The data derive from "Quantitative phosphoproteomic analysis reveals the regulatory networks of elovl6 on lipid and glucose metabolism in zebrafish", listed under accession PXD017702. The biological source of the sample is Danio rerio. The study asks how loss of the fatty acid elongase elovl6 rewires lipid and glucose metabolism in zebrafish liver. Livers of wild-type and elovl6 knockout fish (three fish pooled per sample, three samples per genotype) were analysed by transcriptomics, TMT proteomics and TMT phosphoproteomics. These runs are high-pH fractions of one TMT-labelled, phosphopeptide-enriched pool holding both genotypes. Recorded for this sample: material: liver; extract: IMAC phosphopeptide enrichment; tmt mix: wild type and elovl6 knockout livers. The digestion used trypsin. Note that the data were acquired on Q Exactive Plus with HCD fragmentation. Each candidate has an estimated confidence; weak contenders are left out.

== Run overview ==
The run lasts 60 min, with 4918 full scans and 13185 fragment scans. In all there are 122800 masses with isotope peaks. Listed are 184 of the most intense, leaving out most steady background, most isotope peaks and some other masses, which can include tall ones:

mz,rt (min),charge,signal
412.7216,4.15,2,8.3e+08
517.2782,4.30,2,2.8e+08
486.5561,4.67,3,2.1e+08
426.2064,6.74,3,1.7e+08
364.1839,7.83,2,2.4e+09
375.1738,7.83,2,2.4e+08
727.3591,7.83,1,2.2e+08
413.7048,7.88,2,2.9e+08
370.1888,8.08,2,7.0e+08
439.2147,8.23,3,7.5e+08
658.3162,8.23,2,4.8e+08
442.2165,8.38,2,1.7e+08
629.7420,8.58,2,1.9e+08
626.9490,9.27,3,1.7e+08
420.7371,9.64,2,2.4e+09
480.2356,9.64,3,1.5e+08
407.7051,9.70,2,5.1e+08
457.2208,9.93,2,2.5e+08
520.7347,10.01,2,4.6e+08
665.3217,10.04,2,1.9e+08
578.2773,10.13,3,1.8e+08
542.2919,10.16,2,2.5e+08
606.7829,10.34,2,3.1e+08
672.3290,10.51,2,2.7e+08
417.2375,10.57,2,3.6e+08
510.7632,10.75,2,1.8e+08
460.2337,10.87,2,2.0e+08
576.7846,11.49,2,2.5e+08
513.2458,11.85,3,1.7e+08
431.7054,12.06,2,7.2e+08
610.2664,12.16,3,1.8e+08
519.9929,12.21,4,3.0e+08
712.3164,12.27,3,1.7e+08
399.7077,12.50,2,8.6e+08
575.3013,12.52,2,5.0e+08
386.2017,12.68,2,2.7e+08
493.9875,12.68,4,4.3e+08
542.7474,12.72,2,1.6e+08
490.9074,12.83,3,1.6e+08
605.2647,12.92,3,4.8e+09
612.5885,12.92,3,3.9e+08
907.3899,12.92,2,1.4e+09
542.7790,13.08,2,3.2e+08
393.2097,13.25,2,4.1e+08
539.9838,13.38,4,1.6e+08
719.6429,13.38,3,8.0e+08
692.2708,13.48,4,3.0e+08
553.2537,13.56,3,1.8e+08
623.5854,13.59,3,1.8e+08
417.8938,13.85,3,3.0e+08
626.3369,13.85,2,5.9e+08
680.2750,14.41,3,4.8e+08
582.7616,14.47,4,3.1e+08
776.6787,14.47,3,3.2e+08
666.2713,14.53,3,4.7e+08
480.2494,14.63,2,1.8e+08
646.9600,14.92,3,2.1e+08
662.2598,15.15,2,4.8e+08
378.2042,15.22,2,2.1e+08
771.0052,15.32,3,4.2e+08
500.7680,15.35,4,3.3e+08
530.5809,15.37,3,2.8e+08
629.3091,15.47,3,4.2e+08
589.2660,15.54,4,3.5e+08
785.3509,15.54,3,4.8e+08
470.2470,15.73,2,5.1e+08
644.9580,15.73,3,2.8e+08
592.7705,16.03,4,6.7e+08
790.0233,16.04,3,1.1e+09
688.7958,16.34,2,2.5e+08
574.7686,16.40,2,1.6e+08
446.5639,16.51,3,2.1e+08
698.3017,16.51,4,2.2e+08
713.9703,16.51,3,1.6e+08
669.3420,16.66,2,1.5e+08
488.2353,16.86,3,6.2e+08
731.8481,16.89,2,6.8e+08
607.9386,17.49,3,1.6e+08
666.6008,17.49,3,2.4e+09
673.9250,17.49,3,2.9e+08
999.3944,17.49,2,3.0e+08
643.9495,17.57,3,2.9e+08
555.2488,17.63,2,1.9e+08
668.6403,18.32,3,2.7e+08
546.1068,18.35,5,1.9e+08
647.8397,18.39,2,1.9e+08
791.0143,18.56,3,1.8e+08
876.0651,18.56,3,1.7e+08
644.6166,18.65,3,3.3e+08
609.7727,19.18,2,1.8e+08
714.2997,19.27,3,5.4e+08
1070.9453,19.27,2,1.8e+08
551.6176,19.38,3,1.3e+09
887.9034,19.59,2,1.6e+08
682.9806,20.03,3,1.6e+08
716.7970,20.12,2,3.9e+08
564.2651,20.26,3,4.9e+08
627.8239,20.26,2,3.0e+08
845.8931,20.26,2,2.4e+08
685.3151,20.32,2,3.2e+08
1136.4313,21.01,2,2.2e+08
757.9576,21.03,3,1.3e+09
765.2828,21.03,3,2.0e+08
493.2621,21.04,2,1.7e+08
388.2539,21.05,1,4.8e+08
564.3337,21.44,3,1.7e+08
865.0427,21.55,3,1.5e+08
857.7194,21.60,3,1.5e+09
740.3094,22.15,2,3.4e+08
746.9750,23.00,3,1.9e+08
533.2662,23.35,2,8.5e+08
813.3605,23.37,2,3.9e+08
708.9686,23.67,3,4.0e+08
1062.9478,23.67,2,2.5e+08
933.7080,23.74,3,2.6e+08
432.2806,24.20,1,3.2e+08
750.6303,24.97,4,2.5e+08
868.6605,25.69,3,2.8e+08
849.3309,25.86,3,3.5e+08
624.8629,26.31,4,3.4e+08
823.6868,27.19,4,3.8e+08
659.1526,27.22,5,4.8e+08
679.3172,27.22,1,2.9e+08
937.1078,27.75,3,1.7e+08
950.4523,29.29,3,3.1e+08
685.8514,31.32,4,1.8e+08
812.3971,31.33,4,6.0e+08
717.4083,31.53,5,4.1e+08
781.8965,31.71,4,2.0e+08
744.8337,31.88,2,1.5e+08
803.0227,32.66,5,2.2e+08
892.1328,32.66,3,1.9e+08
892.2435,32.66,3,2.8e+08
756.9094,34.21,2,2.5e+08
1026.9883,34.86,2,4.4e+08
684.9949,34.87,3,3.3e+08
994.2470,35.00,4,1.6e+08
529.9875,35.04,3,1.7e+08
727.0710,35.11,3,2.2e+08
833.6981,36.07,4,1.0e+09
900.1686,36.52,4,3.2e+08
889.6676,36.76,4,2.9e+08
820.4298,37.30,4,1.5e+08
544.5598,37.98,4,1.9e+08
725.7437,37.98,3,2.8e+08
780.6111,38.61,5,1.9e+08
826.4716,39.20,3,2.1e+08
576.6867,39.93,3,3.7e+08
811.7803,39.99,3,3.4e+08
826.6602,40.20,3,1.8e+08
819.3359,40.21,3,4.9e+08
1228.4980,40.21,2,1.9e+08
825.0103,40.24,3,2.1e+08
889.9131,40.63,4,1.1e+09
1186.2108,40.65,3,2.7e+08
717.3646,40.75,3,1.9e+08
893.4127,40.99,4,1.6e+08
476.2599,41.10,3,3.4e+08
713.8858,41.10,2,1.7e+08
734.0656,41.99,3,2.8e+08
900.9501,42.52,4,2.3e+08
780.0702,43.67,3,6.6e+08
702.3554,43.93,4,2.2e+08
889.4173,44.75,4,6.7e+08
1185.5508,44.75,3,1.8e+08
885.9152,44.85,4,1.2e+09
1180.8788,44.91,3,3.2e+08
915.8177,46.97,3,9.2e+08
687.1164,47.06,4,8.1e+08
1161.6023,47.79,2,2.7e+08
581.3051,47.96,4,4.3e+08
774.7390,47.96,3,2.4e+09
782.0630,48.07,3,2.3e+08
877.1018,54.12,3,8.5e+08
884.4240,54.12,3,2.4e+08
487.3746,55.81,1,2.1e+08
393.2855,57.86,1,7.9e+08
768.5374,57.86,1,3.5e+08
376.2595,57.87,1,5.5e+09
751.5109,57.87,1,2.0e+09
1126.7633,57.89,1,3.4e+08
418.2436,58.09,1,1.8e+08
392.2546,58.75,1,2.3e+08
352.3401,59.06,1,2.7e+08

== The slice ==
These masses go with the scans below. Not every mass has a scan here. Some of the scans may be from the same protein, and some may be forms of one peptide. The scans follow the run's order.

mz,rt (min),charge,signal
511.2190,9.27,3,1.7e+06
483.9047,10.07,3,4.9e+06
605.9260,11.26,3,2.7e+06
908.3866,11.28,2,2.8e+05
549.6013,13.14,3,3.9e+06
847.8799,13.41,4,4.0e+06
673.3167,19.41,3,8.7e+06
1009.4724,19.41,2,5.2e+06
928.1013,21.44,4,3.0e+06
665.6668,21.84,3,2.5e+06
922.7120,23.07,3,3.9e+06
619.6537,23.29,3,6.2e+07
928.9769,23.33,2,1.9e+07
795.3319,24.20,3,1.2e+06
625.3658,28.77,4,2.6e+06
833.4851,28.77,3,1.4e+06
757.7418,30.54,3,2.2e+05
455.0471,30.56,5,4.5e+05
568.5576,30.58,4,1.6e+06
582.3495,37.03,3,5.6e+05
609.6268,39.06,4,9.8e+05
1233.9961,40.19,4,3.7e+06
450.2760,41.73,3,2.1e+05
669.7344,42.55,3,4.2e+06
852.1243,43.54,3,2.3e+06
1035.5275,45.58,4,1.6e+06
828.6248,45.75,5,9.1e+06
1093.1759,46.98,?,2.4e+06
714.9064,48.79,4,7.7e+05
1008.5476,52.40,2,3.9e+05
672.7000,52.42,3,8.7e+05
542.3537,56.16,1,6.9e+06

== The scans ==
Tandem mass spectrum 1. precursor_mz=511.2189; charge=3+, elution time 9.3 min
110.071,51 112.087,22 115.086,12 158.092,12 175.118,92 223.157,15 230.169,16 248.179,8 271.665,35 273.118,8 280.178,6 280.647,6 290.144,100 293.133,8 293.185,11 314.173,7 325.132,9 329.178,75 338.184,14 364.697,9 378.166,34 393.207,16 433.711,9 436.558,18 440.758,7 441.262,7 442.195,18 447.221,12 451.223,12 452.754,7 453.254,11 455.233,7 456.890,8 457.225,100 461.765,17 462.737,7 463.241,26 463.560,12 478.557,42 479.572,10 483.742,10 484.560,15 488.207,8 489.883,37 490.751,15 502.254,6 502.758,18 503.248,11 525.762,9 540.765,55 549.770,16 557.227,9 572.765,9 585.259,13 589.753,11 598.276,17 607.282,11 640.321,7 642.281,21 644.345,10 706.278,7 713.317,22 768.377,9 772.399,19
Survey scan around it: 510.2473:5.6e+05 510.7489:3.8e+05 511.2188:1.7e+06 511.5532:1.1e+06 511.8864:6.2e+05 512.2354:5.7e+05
Marked peaks: y2 (290.144), y1 (175.118), b4-H3PO4(2+) (329.178), p-H3PO4(3+) (478.557), p-CH4SO(3+) (489.883), b3-H3PO4(2+) (271.665), b4(2+) (378.166), y7-CH4SO (713.317), imm. R-NH3 (112.087), y6-CH4SO (642.281), b6(2+) (442.195), intact tag (230.169), b6-H3PO4(2+) (393.207), y5-CH4SO (585.259), y1-NH3 (158.092), b9-H3PO4(2+) (572.765), b5-H3PO4(2+) (364.697), y5(2+) (325.132), y2-NH3 (273.118), y4-CH4SO (488.207), y5-CH4SO(2+) (293.133), y6 (706.278)
Top hit: [TMT6plex]-RSS[Phospho]DAGPM[Oxidation]DDR, 0.80 / [TMT6plex]-RS[Phospho]SDAGPM[Oxidation]DDR, 0.15

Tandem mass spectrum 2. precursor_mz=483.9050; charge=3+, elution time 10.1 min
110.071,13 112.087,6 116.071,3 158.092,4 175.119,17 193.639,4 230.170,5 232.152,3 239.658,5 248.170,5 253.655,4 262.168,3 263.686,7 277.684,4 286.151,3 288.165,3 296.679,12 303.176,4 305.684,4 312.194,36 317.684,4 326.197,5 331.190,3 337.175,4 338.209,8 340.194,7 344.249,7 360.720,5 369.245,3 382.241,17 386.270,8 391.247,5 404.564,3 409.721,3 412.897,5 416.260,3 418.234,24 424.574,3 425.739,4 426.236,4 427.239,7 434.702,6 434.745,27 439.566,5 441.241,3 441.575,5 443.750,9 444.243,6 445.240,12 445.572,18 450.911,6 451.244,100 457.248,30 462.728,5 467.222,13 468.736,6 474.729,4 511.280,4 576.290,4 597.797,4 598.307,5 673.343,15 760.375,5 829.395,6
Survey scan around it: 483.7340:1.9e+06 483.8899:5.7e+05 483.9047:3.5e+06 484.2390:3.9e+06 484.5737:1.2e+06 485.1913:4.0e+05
Marked peaks: p-H3PO4(3+) (451.244), y1 (175.119), y5 (673.343), imm. H (110.071), b3-H3PO4(2+) (296.679), b1 (386.270), b4-H3PO4(2+) (340.194), b6-H3PO4(2+) (468.736), imm. R-NH3 (112.087), y7-H3PO4 (829.395), intact tag (230.170), y6 (760.375), y4 (576.290), y5(2+) (337.175), y1-NH3 (158.092), b1(2+) (193.639), b2-NH3(2+) (253.655), y2 (303.176), b2(2+) (262.168), y2-NH3 (286.151), y3 (416.260)
Top hit: [TMT6plex]-RHS[Phospho]SPC[Carbamidomethyl]IQR, 0.90 / [TMT6plex]-RHSS[Phospho]PC[Carbamidomethyl]IQR, 0.10

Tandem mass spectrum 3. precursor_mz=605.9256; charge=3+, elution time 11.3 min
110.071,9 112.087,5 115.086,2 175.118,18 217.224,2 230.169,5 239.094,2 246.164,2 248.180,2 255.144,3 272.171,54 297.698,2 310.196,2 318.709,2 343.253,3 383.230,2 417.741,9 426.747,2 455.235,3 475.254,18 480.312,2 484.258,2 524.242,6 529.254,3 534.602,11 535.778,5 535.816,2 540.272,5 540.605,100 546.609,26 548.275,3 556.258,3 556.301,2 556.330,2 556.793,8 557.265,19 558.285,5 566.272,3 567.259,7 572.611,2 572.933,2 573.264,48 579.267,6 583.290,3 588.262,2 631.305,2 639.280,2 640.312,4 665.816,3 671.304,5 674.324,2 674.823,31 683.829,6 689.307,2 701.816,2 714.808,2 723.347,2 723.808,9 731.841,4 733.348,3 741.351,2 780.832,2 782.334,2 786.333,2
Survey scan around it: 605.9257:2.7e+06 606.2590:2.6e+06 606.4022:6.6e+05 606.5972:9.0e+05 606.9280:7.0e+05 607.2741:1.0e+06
Marked peaks: y2 (272.171), p-H3PO4(3+) (573.264), y1 (175.118), b6-H3PO4(2+) (475.254), b10-H3PO4(2+) (723.808), imm. H (110.071), b5-H3PO4(2+) (417.741), b6(2+) (524.242), imm. R-NH3 (112.087), intact tag (230.169), y6-H3PO4 (671.304), b9-H3PO4(2+) (640.312), y2-NH3 (255.144), y4-H3PO4 (455.235), b8-H3PO4(2+) (583.290), b1 (343.253), b4(2+) (383.230), b2 (480.312), b9(2+) (689.307), b3-NH3(2+) (310.196), b3(2+) (318.709), y7-H3PO4 (786.333)
Top hit: [TMT6plex]-IHRES[Phospho]DSENS[Phospho]PR, 0.99

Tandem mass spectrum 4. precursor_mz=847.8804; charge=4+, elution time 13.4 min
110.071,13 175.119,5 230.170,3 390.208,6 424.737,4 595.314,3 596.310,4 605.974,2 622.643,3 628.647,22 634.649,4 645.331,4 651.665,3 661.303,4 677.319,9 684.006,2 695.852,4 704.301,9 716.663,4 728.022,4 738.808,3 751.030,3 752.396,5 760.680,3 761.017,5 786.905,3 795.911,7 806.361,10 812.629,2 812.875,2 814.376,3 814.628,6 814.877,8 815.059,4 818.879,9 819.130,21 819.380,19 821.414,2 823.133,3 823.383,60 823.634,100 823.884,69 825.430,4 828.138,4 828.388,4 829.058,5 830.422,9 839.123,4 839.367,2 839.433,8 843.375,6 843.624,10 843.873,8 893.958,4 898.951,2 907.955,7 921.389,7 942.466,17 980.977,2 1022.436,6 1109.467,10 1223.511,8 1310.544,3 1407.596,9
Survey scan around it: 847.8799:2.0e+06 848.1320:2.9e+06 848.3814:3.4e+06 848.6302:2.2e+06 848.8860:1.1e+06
Marked peaks: b15-H3PO4(2+) (942.466), imm. H (110.071), y7 (806.361), y10 (1109.467), p-NH3(4+) (843.624), y13 (1407.596), y13(2+) (704.301), y6 (677.319), b13-H2O(2+) (830.422), b13(2+) (839.433), p-NH3(4+)+i (843.873), y11 (1223.511), y8 (921.389), b12(2+) (795.911), b14(2+) (907.955), y9 (1022.436), p-H2O(4+) (843.375), y3 (390.208), y1 (175.119), b11(2+) (752.396), b18(3+)+i (761.017), b10(2+) (695.852), b15(3+) (661.303), b5(2+) (424.737), b9(2+) (645.331), y14-H3PO4(2+) (738.808), b3 (595.314), y12 (1310.544), b12-H2O(2+) (786.905), b18(3+) (760.680), intact tag (230.170), b14-H2O(2+) (898.951)
Top hit: [TMT6plex]-HNNPRPSQETLSSHS[Phospho]PSNSTDEGTESQR, 0.75 / [TMT6plex]-HNNPRPSQETLSS[Phospho]HSPSNSTDEGTESQR, 0.15 / [TMT6plex]-HNNPRPSQETLS[Phospho]SHSPSNSTDEGTESQR, 0.10

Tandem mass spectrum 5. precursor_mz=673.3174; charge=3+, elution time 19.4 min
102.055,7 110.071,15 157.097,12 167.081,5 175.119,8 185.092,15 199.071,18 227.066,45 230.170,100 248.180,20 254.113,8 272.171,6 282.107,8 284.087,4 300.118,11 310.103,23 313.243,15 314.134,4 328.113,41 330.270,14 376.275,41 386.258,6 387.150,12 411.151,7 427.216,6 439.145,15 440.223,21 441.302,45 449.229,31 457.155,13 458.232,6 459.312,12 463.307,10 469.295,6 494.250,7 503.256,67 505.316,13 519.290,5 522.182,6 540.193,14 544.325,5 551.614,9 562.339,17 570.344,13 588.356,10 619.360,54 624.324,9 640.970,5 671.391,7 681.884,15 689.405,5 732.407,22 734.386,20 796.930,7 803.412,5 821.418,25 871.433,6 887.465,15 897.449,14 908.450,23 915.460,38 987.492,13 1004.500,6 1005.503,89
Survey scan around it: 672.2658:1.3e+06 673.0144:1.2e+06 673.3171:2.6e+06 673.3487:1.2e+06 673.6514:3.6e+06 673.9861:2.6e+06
Marked peaks: intact tag (230.170), y8 (1005.503), y8(2+) (503.256), y4 (619.360), b2-H3PO4 (227.066), internal TK[TMT6plex]-H2O (441.302), b3-H3PO4 (328.113), y1 (376.275), b6-H3PO4 (915.460), y6 (821.418), y7 (908.450), y10(2+) (732.407), y5 (734.386), y3 (562.339), y9(2+) (681.884), internal PS (185.092), b4-H3PO4 (457.155), y2 (505.316), internal ETK[TMT6plex]-H2O (570.344), y8-H2O (987.492), internal PSSD (387.150), internal TK[TMT6plex] (459.312), internal PS-CO (157.097), internal ETK[TMT6plex] (588.356), y8-H2O(2+) (494.250), y11(2+) (796.930), imm. E (102.055), b6-H3PO4(2+) (458.232), y6-H2O (803.412), y3-H2O (544.325), internal TETK[TMT6plex] (689.405), internal PS-H2O (167.081)
Top hit: [Acetyl]-S[Phospho]DTETK[TMT6plex]PSSDGGEK[TMT6plex], 0.90 / [Acetyl]-SDT[Phospho]ETK[TMT6plex]PSSDGGEK[TMT6plex], 0.10

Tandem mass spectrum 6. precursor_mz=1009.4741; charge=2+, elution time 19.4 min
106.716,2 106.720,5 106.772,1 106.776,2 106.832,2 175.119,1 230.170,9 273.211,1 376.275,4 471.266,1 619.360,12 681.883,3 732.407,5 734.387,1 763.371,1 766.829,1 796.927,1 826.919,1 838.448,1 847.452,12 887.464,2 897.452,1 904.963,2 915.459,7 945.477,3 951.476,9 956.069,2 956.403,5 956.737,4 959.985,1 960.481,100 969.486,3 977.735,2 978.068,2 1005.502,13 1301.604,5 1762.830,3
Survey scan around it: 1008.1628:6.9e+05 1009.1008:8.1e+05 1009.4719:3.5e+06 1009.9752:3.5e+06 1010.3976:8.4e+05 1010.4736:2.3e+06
The same neutral mass as scan 5, at another charge and at about the same time. Recurring here: scan 5's y1, y4, y5, y8, y9(2+), y10(2+) and y11(2+).
Marked peaks: p-H3PO4(2+) (960.481), y8 (1005.502), y12(2+) (847.452), y4 (619.360), intact tag (230.170), b6-H3PO4 (915.459), b10-H3PO4 (1301.604), y10(2+) (732.407), y1 (376.275), y9(2+) (681.883), y13(2+) (904.963), y11(2+) (796.927), y12-H2O(2+) (838.448), y5 (734.387)
Top hit: [Acetyl]-S[Phospho]DTETK[TMT6plex]PSSDGGEK[TMT6plex], 0.95 / [Acetyl]-SDT[Phospho]ETK[TMT6plex]PSSDGGEK[TMT6plex], 0.05

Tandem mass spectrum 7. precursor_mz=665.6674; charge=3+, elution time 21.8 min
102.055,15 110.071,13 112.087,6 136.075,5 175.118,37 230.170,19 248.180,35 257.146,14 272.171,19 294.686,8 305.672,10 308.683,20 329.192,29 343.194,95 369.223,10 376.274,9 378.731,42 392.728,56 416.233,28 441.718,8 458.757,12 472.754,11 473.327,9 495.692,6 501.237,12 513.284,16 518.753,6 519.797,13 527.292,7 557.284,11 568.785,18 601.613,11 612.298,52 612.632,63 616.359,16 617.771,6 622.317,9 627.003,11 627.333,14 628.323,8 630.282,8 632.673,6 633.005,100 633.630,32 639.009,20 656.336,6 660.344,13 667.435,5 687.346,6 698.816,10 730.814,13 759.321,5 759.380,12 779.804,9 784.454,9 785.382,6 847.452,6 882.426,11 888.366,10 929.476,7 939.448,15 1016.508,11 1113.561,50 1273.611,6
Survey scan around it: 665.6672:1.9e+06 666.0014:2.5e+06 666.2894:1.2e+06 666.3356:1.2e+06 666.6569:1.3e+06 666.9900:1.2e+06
Marked peaks: p-H3PO4(3+) (633.005), b4-H3PO4(2+) (343.194), b5-H3PO4(2+) (392.728), y10 (1113.561), y1 (175.118), b3(2+) (308.683), intact tag (230.170), b3 (616.359), imm. E (102.055), b5 (882.426), y10(2+) (557.284), y9 (1016.508), b5-H3PO4 (784.454), b5(2+) (441.718), y8 (929.476), imm. R-NH3 (112.087)
Top hit: [TMT6plex]-RTES[Phospho]VPSGINNQVER, 0.99

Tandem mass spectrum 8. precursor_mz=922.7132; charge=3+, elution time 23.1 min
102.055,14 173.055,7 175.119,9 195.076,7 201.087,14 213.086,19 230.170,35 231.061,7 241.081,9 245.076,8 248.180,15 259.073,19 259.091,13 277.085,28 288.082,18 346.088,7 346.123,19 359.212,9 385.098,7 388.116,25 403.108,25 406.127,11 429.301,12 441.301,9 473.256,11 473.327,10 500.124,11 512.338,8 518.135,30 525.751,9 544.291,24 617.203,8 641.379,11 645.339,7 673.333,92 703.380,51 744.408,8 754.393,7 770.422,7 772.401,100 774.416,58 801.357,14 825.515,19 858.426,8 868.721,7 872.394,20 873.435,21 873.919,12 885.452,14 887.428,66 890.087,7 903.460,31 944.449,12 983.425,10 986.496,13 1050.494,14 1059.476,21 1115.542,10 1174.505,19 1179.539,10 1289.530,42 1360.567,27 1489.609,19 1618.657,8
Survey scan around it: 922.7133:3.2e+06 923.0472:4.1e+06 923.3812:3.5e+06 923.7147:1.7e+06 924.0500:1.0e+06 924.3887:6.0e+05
Marked peaks: b5 (772.401), b4 (673.333), b6 (887.428), y5-H3PO4 (774.416), y4-H3PO4 (703.380), b10 (1289.530), intact tag (230.170), y6-H3PO4 (903.460), internal EM[Oxidation] (277.085), b11 (1360.567), internal DGDD (403.108), internal EEM[Oxidation]-H2O (388.116), b3 (544.291), b8 (1059.476), y5 (872.394), internal EM[Oxidation]-H2O (259.073), y3-H3PO4 (346.123), b9 (1174.505), b12 (1489.609), internal DGD (288.082), internal AE (201.087), y7-H3PO4 (1050.494), imm. E (102.055), y4 (801.357), internal EE (259.091), internal AK[TMT6plex] (429.301), b7 (944.449), b2 (473.256), internal EEM[Oxidation] (406.127), y8-H3PO4 (1179.539), y6-H2O (983.425), b1 (359.212), internal EE-H2O (241.081), y7-H3PO4(2+) (525.751), y2-H2O (245.076), b13 (1618.657), a5 (744.408), b5-H2O (754.393), internal DD (231.061), internal DG (173.055), internal DDD (346.088), a4 (645.339)
Top hit: [TMT6plex]-ENAEVDGDDDAEEM[Oxidation]EAK[TMT6plex]T[Phospho]ED, 0.99

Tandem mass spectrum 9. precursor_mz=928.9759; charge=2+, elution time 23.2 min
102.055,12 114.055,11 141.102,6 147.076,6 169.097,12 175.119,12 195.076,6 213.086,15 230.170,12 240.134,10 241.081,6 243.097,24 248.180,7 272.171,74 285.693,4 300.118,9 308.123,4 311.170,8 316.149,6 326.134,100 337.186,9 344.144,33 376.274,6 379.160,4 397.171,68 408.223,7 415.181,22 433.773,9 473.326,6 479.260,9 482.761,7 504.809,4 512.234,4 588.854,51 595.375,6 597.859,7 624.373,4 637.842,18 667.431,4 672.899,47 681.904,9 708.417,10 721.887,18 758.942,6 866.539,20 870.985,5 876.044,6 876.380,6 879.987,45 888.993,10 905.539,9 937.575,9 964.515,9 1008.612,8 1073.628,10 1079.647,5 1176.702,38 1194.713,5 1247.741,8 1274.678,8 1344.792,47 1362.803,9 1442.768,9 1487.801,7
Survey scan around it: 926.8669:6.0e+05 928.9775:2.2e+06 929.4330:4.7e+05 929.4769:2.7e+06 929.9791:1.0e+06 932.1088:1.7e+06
Marked peaks: b3-H2O (326.134), y2 (272.171), b4-H2O (397.171), y10-H3PO4(2+) (588.854), y12-H3PO4(2+) (672.899), y12-H3PO4 (1344.792), p-H3PO4(2+) (879.987), y10-H3PO4 (1176.702), b3 (344.144), b2 (243.097), b4 (415.181), y6-H3PO4 (866.539), y10(2+) (637.842), y12(2+) (721.887), y1 (175.119), imm. E (102.055), internal AP (169.097), intact tag (230.170), b1 (114.055), y13-H3PO4(2+) (708.417), internal APA (240.134), internal PAPAAA (479.260), y12 (1442.768), internal APAP (337.186), y7-H3PO4 (937.575), y6 (964.515), y10 (1274.678), y8-H3PO4 (1008.612), internal APAA (311.170), y11-H3PO4 (1247.741), b14-H3PO4 (1487.801), internal PAPAA (408.223), a3 (316.149), internal AP-CO (141.102), y14-H3PO4(2+) (758.942), y9-H3PO4 (1079.647), y8-H3PO4(2+) (504.809), y11-H3PO4(2+) (624.373), b5 (512.234)
Top hit: [Acetyl]-AETAPAPAAAPAK[TMT6plex]S[Phospho]PR, 0.99

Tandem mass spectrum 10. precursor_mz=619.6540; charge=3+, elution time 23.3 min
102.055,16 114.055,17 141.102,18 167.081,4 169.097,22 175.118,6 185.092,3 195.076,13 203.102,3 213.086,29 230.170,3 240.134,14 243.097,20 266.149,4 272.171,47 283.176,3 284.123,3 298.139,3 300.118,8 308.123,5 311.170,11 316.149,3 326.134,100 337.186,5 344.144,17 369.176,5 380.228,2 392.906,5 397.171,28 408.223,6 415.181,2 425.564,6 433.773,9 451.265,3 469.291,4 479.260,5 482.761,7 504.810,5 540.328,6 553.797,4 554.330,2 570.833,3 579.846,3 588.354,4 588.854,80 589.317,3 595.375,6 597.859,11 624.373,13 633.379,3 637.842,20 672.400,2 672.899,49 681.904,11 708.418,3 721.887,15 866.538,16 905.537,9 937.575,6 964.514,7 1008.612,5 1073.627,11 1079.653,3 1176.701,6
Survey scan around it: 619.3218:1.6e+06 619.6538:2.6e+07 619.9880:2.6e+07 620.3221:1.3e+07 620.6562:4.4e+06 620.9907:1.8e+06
Same neutral mass as scan 9, at another charge and at about the same time. Shared peaks include scan 9's b2, b3, b4, y1, y2, y6, y10(2+) and y12(2+).
Marked peaks: b3-H2O (326.134), y10-H3PO4(2+) (588.854), y12-H3PO4(2+) (672.899), y2 (272.171), b4-H2O (397.171), internal AP (169.097), b2 (243.097), y10(2+) (637.842), internal AP-CO (141.102), b3 (344.144), b1 (114.055), y6-H3PO4 (866.538), imm. E (102.055), y12(2+) (721.887), internal APA (240.134), y11-H3PO4(2+) (624.373), internal APAA (311.170), y6-H3PO4(2+) (433.773), y6(2+) (482.761), y6 (964.514), y10-H3PO4 (1176.701), y1 (175.118), y7-H3PO4 (937.575), internal PAPAA (408.223), y9-H3PO4(2+) (540.328), internal APAP (337.186), internal PAPAAA (479.260), y8-H3PO4 (1008.612), y8-H3PO4(2+) (504.810), y8(2+) (553.797), y7-H3PO4(2+) (469.291), internal PAP (266.149), a3 (316.149), intact tag (230.170), y13-H3PO4(2+) (708.418), y9-H3PO4 (1079.653), y9(2+) (589.317), b4 (415.181)
Top hit: [Acetyl]-AETAPAPAAAPAK[TMT6plex]S[Phospho]PR, 0.99

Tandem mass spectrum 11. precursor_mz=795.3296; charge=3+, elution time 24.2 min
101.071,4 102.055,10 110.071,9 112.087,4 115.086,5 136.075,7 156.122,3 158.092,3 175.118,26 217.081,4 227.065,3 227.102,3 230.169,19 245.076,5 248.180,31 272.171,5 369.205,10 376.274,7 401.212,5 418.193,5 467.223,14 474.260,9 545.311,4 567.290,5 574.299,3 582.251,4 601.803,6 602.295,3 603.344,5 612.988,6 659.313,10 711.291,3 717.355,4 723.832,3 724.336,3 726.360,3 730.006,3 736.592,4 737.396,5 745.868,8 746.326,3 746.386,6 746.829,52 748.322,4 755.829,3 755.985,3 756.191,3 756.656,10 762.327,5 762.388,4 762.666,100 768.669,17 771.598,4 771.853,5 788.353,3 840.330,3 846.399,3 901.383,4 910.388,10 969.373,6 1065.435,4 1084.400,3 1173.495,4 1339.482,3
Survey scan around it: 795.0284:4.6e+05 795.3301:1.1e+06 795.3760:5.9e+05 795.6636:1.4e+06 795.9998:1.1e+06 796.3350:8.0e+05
Marked peaks: p-H3PO4(3+) (762.666), y1 (175.118), intact tag (230.169), y3 (467.223), imm. E (102.055), b14-H3PO4(2+) (910.388), b10-H3PO4(2+) (659.313), b6(2+) (474.260), imm. Y (136.075), y7 (969.373), b9-H3PO4(2+) (601.803), b8(2+) (567.290), internal DE (245.076), b3-NH3 (603.344), imm. R-NH3 (112.087), y4 (582.251), internal DE-CO (217.081), b11-H3PO4(2+)+i (724.336), y1-NH3 (158.092), b12-H3PO4(2+) (788.353), y6 (840.330), y5 (711.291), y11-H3PO4 (1339.482), b11-H3PO4(2+) (723.832), y8 (1084.400), internal DE-H2O (227.065)
Top hit: [TMT6plex]-SRFPTEGES[Phospho]DEEEDYER, 0.99

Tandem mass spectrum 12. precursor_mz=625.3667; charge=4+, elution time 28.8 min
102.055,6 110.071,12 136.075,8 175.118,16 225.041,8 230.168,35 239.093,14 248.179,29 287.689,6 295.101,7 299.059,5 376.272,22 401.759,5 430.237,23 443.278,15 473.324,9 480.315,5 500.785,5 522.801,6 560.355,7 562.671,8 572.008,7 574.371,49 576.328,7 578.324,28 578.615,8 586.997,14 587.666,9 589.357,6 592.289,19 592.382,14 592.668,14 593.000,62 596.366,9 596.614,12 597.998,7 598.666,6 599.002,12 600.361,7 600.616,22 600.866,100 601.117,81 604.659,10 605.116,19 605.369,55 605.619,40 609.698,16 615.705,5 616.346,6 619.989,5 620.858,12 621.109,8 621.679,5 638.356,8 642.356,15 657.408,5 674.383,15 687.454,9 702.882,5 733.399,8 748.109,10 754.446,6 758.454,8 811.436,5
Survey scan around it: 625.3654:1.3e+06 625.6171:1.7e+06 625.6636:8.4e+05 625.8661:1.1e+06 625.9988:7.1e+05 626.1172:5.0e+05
Marked peaks: p-H3PO4(4+) (600.866), p-H3PO4(4+)+i (601.117), y3 (574.371), intact tag (230.168), y1 (376.272), b4-H3PO4(2+) (443.278), b10(3+) (642.356), p-H2O(4+) (620.858), b9(3+) (604.659), y4 (687.454), y9(2+) (758.454), p-NH3(4+) (621.109), y3(2+) (287.689), imm. E (102.055), internal EEK[TMT6plex] (616.346), b3(2+) (401.759)
Top hit: [TMT6plex]-K[TMT6plex]TNT[Phospho]EEK[TMT6plex]NVLPTK[TMT6plex], 0.85

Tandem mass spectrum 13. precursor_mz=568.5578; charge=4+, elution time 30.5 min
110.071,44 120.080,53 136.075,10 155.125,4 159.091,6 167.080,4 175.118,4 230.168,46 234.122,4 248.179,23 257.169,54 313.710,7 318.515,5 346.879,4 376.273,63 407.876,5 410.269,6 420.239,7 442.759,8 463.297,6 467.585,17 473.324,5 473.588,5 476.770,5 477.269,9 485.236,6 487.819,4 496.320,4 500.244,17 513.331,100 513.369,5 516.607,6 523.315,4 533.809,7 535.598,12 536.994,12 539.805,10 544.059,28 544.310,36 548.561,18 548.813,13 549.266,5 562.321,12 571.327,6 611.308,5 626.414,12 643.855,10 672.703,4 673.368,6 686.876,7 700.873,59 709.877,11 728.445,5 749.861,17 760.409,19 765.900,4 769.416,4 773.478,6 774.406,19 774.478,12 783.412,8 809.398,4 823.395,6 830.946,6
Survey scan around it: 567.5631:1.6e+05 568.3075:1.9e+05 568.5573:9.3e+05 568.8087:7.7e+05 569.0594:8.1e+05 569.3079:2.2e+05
Marked peaks: y2 (513.331), y1 (376.273), b8-H3PO4(2+) (700.873), y2(2+) (257.169), imm. F (120.080), intact tag (230.168), imm. H (110.071), p-H3PO4(4+)+i (544.310), p-H3PO4(4+) (544.059), b9-H3PO4(2+) (774.406), b8(3+) (500.244), b8(2+) (749.861), b6-H3PO4(2+) (562.321), y3 (626.414), b7-H3PO4(2+) (643.855), imm. Y (136.075), b4-H3PO4(2+) (477.269), b3(2+) (442.759), y3(2+) (313.710), b5-H3PO4(2+) (533.809), y4 (773.478), b10-H3PO4(2+) (830.946), b9(2+) (823.395), b6(3+) (407.876), b6(2+) (611.308), b9(3+) (549.266)
Top hit: [TMT6plex]-K[TMT6plex]C[Carbamidomethyl]HS[Phospho]LGYNFIHK[TMT6plex], 0.99

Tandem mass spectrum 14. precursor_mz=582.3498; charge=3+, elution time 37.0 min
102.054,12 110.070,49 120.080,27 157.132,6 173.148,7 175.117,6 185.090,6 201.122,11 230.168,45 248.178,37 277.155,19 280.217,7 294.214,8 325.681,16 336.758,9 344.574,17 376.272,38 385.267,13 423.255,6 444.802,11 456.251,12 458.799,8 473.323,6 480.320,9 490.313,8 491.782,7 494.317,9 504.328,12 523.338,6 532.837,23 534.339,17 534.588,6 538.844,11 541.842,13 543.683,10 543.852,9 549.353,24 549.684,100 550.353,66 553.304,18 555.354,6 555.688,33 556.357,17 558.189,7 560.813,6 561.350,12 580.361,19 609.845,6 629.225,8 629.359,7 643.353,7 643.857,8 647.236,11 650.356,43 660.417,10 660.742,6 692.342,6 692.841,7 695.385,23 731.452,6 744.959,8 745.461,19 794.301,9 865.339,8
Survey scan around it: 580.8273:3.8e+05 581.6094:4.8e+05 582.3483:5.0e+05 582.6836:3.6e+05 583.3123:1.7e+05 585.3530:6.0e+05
Marked peaks: p-H3PO4(3+) (549.684), intact tag (230.168), y1 (376.272), imm. F (120.080), b3-H3PO4(2+) (385.267), y3 (561.350), y4 (660.417), b5-H3PO4(2+) (494.317), b6-H3PO4(2+) (543.852), b1(2+) (294.214), b4-H3PO4(2+) (458.799), y2 (490.313), y5 (731.452)
Top hit: [TMT6plex]-K[TMT6plex]LS[Phospho]FAVANK[TMT6plex], 0.99

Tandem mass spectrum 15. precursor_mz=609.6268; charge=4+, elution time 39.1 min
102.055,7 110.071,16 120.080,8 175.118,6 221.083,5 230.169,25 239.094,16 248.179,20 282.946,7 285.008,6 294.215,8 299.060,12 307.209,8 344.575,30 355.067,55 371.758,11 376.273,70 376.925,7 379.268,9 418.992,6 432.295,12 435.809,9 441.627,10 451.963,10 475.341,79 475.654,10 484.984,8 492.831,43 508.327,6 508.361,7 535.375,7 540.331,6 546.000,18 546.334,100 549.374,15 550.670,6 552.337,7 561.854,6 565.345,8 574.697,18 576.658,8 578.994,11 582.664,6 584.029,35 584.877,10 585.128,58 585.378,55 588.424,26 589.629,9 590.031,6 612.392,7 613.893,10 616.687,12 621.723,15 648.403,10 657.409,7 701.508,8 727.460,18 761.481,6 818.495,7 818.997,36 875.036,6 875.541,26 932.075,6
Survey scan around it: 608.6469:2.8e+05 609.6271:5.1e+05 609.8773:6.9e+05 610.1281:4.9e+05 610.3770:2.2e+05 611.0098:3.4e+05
Marked peaks: y2 (475.341), y1 (376.273), p-H3PO4(4+) (585.128), p-H3PO4(4+)+i (585.378), b10-H3PO4(2+) (818.997), b11-H3PO4(2+) (875.541), y3 (588.424), intact tag (230.169), b11(3+) (616.687), b10(3+) (578.994), y4 (701.508), b3(2+) (508.361), b9-H3PO4(2+) (761.481), b12-H3PO4(2+) (932.075)
Top hit: [TMT6plex]-AK[TMT6plex]K[TMT6plex]PGPS[Phospho]VSDLIVK[TMT6plex], 0.45 / [TMT6plex]-AK[TMT6plex]K[TMT6plex]PGPSVS[Phospho]DLIVK[TMT6plex], 0.45

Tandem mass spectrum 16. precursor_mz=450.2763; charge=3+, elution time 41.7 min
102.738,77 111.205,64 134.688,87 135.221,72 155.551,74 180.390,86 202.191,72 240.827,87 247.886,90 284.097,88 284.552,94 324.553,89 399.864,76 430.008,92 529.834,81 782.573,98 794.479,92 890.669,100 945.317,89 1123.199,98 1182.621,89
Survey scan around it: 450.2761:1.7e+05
Marked peaks: none
Top hit: not identified

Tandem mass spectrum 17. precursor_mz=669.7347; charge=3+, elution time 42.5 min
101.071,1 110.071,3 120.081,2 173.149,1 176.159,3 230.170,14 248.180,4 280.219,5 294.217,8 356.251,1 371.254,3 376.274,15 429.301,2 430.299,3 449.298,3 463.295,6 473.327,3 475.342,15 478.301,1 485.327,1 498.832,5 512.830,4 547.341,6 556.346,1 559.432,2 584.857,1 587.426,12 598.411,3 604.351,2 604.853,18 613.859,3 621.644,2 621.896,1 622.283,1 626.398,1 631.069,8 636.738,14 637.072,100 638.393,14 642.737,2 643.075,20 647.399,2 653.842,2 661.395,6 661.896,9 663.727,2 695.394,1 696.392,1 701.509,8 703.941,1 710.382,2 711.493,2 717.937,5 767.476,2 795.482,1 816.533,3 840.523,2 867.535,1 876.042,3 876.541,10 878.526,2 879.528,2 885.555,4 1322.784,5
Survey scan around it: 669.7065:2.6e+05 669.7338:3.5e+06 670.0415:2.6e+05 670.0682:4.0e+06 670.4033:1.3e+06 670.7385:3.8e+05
Marked peaks: p-H3PO4(3+) (637.072), b8-H3PO4(2+) (604.853), y1 (376.274), y2 (475.342), intact tag (230.170), b1 (587.426), y11-H3PO4(2+) (661.896), y4 (701.509), b1(2+) (294.217), b9-H3PO4(2+) (661.395), b5(2+) (463.295), b7-H3PO4(2+) (547.341), b10-H3PO4(2+) (717.937), y11-H3PO4 (1322.784), b6(2+) (512.830), y6-H3PO4 (885.555), b3(2+) (371.254), y5 (816.533), p-H2O(3+) (663.727), b8(2+) (653.842), b9(2+) (710.382), a1 (559.432), b11-H3PO4(2+) (767.476), y9-H3PO4(2+) (584.857)
Top hit: [TMT6plex]-K[TMT6plex]PGPSVS[Phospho]DLIVK[TMT6plex], 0.99

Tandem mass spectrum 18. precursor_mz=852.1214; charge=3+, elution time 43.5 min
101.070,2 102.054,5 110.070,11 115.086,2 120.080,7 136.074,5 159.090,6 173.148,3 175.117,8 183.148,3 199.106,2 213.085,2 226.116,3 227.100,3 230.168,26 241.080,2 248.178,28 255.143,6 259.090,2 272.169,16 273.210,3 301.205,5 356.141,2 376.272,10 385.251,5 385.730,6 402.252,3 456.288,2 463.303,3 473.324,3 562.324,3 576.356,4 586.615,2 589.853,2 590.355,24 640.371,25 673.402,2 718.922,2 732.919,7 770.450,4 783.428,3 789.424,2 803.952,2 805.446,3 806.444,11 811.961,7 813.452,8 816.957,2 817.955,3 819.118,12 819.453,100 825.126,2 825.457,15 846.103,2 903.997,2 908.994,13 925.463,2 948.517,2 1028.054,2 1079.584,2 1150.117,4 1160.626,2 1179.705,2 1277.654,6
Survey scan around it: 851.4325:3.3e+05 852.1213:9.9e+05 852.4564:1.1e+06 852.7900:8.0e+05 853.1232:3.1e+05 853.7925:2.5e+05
Marked peaks: p-H3PO4(3+) (819.453), intact tag (230.168), y6 (640.371), b7(2+) (590.355), y2 (272.169), b13-H3PO4(2+) (908.994), y8-H3PO4 (806.444), y1 (175.117), b10(2+) (732.919), y2-NH3 (255.143), y12-H3PO4 (1277.654), imm. W (159.090), b1 (301.205), imm. Y (136.074), y3 (385.251), a1 (273.210), y13-H3PO4(2+) (817.955), b2 (402.252), p-H2O(3+) (846.103), y4 (456.288), internal PT (199.106), b7 (1179.705), b11-H2O(2+) (816.957), y17-H3PO4(2+) (1028.054)
Top hit: [TMT6plex]-ATSYGLK[TMT6plex]PTSWPS[Phospho]PSALPR, 0.98

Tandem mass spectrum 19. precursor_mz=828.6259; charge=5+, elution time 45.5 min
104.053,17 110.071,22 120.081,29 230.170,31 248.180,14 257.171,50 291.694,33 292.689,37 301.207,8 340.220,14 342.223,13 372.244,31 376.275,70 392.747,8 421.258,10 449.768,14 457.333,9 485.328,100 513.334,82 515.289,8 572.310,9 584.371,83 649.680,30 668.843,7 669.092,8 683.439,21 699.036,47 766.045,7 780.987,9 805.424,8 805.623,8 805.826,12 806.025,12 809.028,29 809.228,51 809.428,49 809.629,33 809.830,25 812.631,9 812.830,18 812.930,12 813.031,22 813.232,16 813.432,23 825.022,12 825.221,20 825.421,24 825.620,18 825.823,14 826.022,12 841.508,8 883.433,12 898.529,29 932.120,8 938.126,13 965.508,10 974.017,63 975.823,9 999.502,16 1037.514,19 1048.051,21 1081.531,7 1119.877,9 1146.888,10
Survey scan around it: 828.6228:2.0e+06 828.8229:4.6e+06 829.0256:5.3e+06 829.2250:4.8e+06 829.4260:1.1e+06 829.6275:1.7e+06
Marked peaks: b3 (485.328), y3 (584.371), y2 (513.334), y1 (376.275), b16-H3PO4(2+) (974.017), p-H3PO4(5+)+i (809.228), y2(2+) (257.171), p-H3PO4(5+)+2i (809.428), y19(3+) (699.036), y3(2+) (292.689), p-H3PO4(5+)+3i (809.629), intact tag (230.170), b2 (372.244), p-H3PO4(5+) (809.028), imm. F (120.081), y7 (898.529), p-NH3(5+)+i (825.421), b13(2+)+i (813.432), imm. H (110.071), y4 (683.439), y19(2+) (1048.051), p-NH3(5+) (825.221), b27(3+) (1037.514), p-NH3(5+)+2i (825.620), imm. M (104.053), b26(3+) (999.502), y7(2+) (449.768), p-NH3(5+)+3i (825.823), b24(3+) (938.126), y4(2+) (342.223), p-H2O(5+) (825.022), b13(2+) (812.930), y6(2+) (421.258), a3 (457.333), b25(3+) (975.823), y9(2+) (572.310), y5(2+) (392.747), b1 (301.207), y6 (841.508), y8(2+) (515.289), b19(3+) (766.045)
Top hit: [TMT6plex]-AAIPPPVFEDSDRPRS[Phospho]PPGPANSFLANMGGTVAHK[TMT6plex], 0.95

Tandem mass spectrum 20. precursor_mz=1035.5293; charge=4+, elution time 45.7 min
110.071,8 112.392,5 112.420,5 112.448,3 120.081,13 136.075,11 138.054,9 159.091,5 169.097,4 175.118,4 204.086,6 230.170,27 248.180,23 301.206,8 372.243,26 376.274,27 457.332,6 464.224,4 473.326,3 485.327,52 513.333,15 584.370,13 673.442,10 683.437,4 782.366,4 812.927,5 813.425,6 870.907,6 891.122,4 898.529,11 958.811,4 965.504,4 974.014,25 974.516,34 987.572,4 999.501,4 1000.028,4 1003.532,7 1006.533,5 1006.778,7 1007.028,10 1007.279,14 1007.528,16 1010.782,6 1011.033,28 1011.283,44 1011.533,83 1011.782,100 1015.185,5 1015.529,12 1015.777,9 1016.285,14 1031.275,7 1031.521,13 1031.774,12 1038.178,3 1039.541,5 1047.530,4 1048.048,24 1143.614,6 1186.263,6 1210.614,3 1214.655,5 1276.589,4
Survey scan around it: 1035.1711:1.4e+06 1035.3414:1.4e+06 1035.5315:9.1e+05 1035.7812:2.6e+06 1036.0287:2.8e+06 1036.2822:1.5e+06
Same neutral mass as scan 19, at another charge and at about the same time. Recurring here: that scan's b13(2+), b26(3+), y1, y2, y3, y4, y7 and y19(2+).
Marked peaks: p-H3PO4(4+)+3i (1011.782), p-H3PO4(4+)+2i (1011.533), b3 (485.327), p-H3PO4(4+)+i (1011.283), b16-H3PO4(2+)+i (974.516), p-H3PO4(4+) (1011.033), intact tag (230.170), y1 (376.274), b2 (372.243), b16-H3PO4(2+) (974.014), y19(2+) (1048.048), y2 (513.333), y3 (584.370), imm. F (120.081), p-NH3(4+)+i (1031.521), p-NH3(4+)+2i (1031.774), y7 (898.529), b1 (301.206), imm. H (110.071), p-NH3(4+) (1031.275), a3 (457.332), y9 (1143.614), b13(2+)+i (813.425), y19-NH3(2+) (1039.541), y10 (1214.655), b13(2+) (812.927), b26(3+) (999.501), y4 (683.437), y23(3+) (891.122)
Top hit: [TMT6plex]-AAIPPPVFEDSDRPRS[Phospho]PPGPANSFLANMGGTVAHK[TMT6plex], 0.85

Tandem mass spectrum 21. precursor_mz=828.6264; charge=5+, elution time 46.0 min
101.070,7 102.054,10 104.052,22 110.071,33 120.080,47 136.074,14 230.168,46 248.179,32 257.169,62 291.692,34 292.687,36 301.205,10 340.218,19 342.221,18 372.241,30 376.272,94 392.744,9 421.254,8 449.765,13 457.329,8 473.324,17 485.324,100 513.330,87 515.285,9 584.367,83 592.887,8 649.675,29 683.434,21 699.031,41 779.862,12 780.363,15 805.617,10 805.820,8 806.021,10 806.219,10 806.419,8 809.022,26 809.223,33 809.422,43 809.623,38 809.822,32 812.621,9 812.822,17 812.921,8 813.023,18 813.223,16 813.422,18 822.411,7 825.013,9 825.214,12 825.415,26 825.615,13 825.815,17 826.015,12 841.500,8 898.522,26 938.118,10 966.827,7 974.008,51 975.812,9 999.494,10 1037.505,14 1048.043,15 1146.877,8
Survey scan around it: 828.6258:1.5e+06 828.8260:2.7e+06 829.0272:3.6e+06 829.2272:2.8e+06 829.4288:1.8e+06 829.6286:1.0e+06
The same precursor as scan 19. Shared peaks include that scan's y5(2+), y6, y6(2+), y7, y7(2+), y8(2+), y19(2+) and y19(3+).
Marked peaks: b3 (485.324), y1 (376.272), y2 (513.330), y3 (584.367), y2(2+) (257.169), b16-H3PO4(2+) (974.008), imm. F (120.080), intact tag (230.168), p-H3PO4(5+)+2i (809.422), y19(3+) (699.031), p-H3PO4(5+)+3i (809.623), y3(2+) (292.687), p-H3PO4(5+)+i (809.223), imm. H (110.071), b2 (372.241), p-H3PO4(5+) (809.022), p-NH3(5+)+i (825.415), y7 (898.522), imm. M (104.052), y4 (683.434), y4(2+) (342.221), p-NH3(5+)+3i (825.815), y19(2+) (1048.043), b27(3+) (1037.505), p-NH3(5+)+2i (825.615), y7(2+) (449.765), p-NH3(5+) (825.214), b26(3+) (999.494), b1 (301.205), b24(3+) (938.118), imm. E (102.054), p-H2O(5+) (825.013), b25(3+) (975.812), y8(2+) (515.285), y5(2+) (392.744), a3 (457.329), y6 (841.500), b13(2+) (812.921), y6(2+) (421.254)
Top hit: [TMT6plex]-AAIPPPVFEDSDRPRS[Phospho]PPGPANSFLANMGGTVAHK[TMT6plex], 0.85

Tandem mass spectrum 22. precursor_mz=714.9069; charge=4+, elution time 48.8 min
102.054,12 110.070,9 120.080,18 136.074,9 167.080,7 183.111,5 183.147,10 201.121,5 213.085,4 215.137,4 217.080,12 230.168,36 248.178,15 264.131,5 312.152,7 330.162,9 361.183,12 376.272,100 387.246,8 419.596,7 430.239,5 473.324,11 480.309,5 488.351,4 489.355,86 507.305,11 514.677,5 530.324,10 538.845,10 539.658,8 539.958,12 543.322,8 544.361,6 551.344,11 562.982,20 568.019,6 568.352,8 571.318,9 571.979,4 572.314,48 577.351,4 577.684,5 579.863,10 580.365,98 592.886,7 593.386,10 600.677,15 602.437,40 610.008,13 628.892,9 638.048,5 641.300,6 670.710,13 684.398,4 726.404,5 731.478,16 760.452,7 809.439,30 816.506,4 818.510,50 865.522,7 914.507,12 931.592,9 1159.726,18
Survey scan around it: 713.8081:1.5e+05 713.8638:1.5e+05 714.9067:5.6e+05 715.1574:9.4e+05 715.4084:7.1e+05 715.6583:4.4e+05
Marked peaks: y1 (376.272), b7-H3PO4(2+) (580.365), y2 (489.355), y5 (818.510), y3 (602.437), intact tag (230.168), b11-H3PO4(2+) (809.439), b7-H3PO4 (1159.726), y4 (731.478), internal SE (217.080), imm. E (102.054), b13-H3PO4(2+) (914.507), b3 (551.344), b6(2+) (538.845), y6 (931.592), b8-H3PO4(2+) (628.892), internal LSE (330.162), imm. H (110.070), internal LSE-H2O (312.152), internal LS (201.121), b2 (480.309), b9(2+) (726.404), internal LS-H2O (183.111)
Top hit: [TMT6plex]-HLAPK[TMT6plex]AT[Phospho]PPPS[Phospho]PLLSELLK[TMT6plex], 0.99

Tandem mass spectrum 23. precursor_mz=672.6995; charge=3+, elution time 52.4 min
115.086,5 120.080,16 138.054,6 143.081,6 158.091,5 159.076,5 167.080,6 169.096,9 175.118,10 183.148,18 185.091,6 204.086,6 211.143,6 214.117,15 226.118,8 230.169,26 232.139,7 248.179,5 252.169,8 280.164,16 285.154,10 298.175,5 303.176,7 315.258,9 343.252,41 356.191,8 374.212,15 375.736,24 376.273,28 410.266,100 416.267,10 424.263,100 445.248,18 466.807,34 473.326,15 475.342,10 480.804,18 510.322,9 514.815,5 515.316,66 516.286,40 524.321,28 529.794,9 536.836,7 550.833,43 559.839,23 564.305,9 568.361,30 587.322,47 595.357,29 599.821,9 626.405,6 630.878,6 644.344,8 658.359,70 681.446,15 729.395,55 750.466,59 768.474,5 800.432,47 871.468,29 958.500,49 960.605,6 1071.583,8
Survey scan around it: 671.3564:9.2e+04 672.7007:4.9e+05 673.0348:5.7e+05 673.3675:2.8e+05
Marked peaks: y8 (658.359), b6-H3PO4 (750.466), y9 (729.395), y12 (958.500), y7 (587.322), y10 (800.432), b1 (343.252), y6 (516.286), b4 (568.361), y11 (871.468), intact tag (230.169), y5 (445.248), internal PL-CO (183.148), internal PLS-H2O (280.164), internal AAA (214.117), y4 (374.212), b5 (681.446), internal AAAA (285.154), y1 (175.118), a1 (315.258), y13 (1071.583), internal PGA (226.118), y3 (303.176), y2 (232.139), b8-H3PO4 (960.605), internal AA (143.081), internal PL (211.143), y1-NH3 (158.091), internal AA-CO (115.086), internal SA (159.076), internal PLS (298.175)
Top hit: [TMT6plex]-IPGALS[Phospho]PLSAAAAAAAAAGR, 0.99

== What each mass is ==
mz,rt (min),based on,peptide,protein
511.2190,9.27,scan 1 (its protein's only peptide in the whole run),[TMT6plex]-RSS[Phospho]DAGPM[Oxidation]DDR (site uncertain),rtkna (rests on one peptide)
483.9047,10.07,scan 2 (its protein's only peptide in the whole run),[TMT6plex]-RHS[Phospho]SPC[Carbamidomethyl]IQR (site uncertain),plekha1a (rests on one peptide)
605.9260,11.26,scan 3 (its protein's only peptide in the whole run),[TMT6plex]-IHRES[Phospho]DSENS[Phospho]PR,zfpm2a (rests on one peptide)
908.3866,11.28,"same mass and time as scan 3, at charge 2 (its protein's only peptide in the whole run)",[TMT6plex]-IHRES[Phospho]DSENS[Phospho]PR,zfpm2a (rests on one peptide)
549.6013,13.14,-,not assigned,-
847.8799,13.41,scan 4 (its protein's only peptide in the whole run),[TMT6plex]-HNNPRPSQETLSSHS[Phospho]PSNSTDEGTESQR (site uncertain),aagab (rests on one peptide)
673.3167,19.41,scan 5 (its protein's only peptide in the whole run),[Acetyl]-S[Phospho]DTETK[TMT6plex]PSSDGGEK[TMT6plex] (site uncertain),sumo1 (rests on one peptide)
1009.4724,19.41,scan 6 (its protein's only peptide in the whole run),[Acetyl]-S[Phospho]DTETK[TMT6plex]PSSDGGEK[TMT6plex] (site uncertain),sumo1 (rests on one peptide)
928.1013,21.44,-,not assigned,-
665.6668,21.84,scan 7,[TMT6plex]-RTES[Phospho]VPSGINNQVER,ksr1b
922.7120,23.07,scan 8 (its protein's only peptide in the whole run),[TMT6plex]-ENAEVDGDDDAEEM[Oxidation]EAK[TMT6plex]T[Phospho]ED,eif2s1b (rests on one peptide)
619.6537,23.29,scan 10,[Acetyl]-AETAPAPAAAPAK[TMT6plex]S[Phospho]PR,histh1l1
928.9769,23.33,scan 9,[Acetyl]-AETAPAPAAAPAK[TMT6plex]S[Phospho]PR,histh1l1
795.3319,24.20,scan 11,[TMT6plex]-SRFPTEGES[Phospho]DEEEDYER,rbm17
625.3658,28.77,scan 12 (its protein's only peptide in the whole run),[TMT6plex]-K[TMT6plex]TNT[Phospho]EEK[TMT6plex]NVLPTK[TMT6plex],tmsb1 (rests on one peptide)
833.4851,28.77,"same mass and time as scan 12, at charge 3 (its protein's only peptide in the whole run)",[TMT6plex]-K[TMT6plex]TNT[Phospho]EEK[TMT6plex]NVLPTK[TMT6plex],tmsb1 (rests on one peptide)
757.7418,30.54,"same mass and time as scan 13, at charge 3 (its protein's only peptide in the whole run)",[TMT6plex]-K[TMT6plex]C[Carbamidomethyl]HS[Phospho]LGYNFIHK[TMT6plex],ralgps2 (rests on one peptide)
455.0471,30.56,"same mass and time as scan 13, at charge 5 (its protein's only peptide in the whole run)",[TMT6plex]-K[TMT6plex]C[Carbamidomethyl]HS[Phospho]LGYNFIHK[TMT6plex],ralgps2 (rests on one peptide)
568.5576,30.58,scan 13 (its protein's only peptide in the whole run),[TMT6plex]-K[TMT6plex]C[Carbamidomethyl]HS[Phospho]LGYNFIHK[TMT6plex],ralgps2 (rests on one peptide)
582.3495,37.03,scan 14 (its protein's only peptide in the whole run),[TMT6plex]-K[TMT6plex]LS[Phospho]FAVANK[TMT6plex],pdia3 (rests on one peptide)
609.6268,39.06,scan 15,[TMT6plex]-AK[TMT6plex]K[TMT6plex]PGPS[Phospho]VSDLIVK[TMT6plex] (site uncertain),histh1l1
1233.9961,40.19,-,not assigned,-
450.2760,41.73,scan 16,not assigned,-
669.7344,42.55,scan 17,[TMT6plex]-K[TMT6plex]PGPSVS[Phospho]DLIVK[TMT6plex],histh1l1
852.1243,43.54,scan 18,[TMT6plex]-ATSYGLK[TMT6plex]PTSWPS[Phospho]PSALPR,ksr1b
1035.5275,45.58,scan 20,[TMT6plex]-AAIPPPVFEDSDRPRS[Phospho]PPGPANSFLANMGGTVAHK[TMT6plex],rbm17
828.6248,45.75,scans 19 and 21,[TMT6plex]-AAIPPPVFEDSDRPRS[Phospho]PPGPANSFLANMGGTVAHK[TMT6plex],rbm17
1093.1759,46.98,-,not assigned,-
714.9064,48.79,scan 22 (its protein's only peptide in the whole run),[TMT6plex]-HLAPK[TMT6plex]AT[Phospho]PPPS[Phospho]PLLSELLK[TMT6plex],brd8b (rests on one peptide)
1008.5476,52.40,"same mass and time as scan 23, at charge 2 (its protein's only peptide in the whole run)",[TMT6plex]-IPGALS[Phospho]PLSAAAAAAAAAGR,ptbp2a (rests on one peptide)
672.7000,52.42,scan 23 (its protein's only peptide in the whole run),[TMT6plex]-IPGALS[Phospho]PLSAAAAAAAAAGR,ptbp2a (rests on one peptide)
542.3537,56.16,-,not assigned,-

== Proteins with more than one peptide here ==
- Scans 7 and 18: 2 peptides of non-specific serine/threonine protein kinase (ksr1b, A0AB32T8U5). These scans cover residues 208-226 and 458-472 of its 1002 residues.
- Scans 9, 10, 15 and 17: 3 peptides of Histone H1 (histh1l1, Q568D0). These scans cover residues 2-17 and 23-36 of its 201 residues.
- Scans 11, 19, 20 and 21: 2 peptides of Splicing factor 45 (rbm17, A0A8M2BC07). These scans cover residues 155-171 and 208-242 of its 419 residues.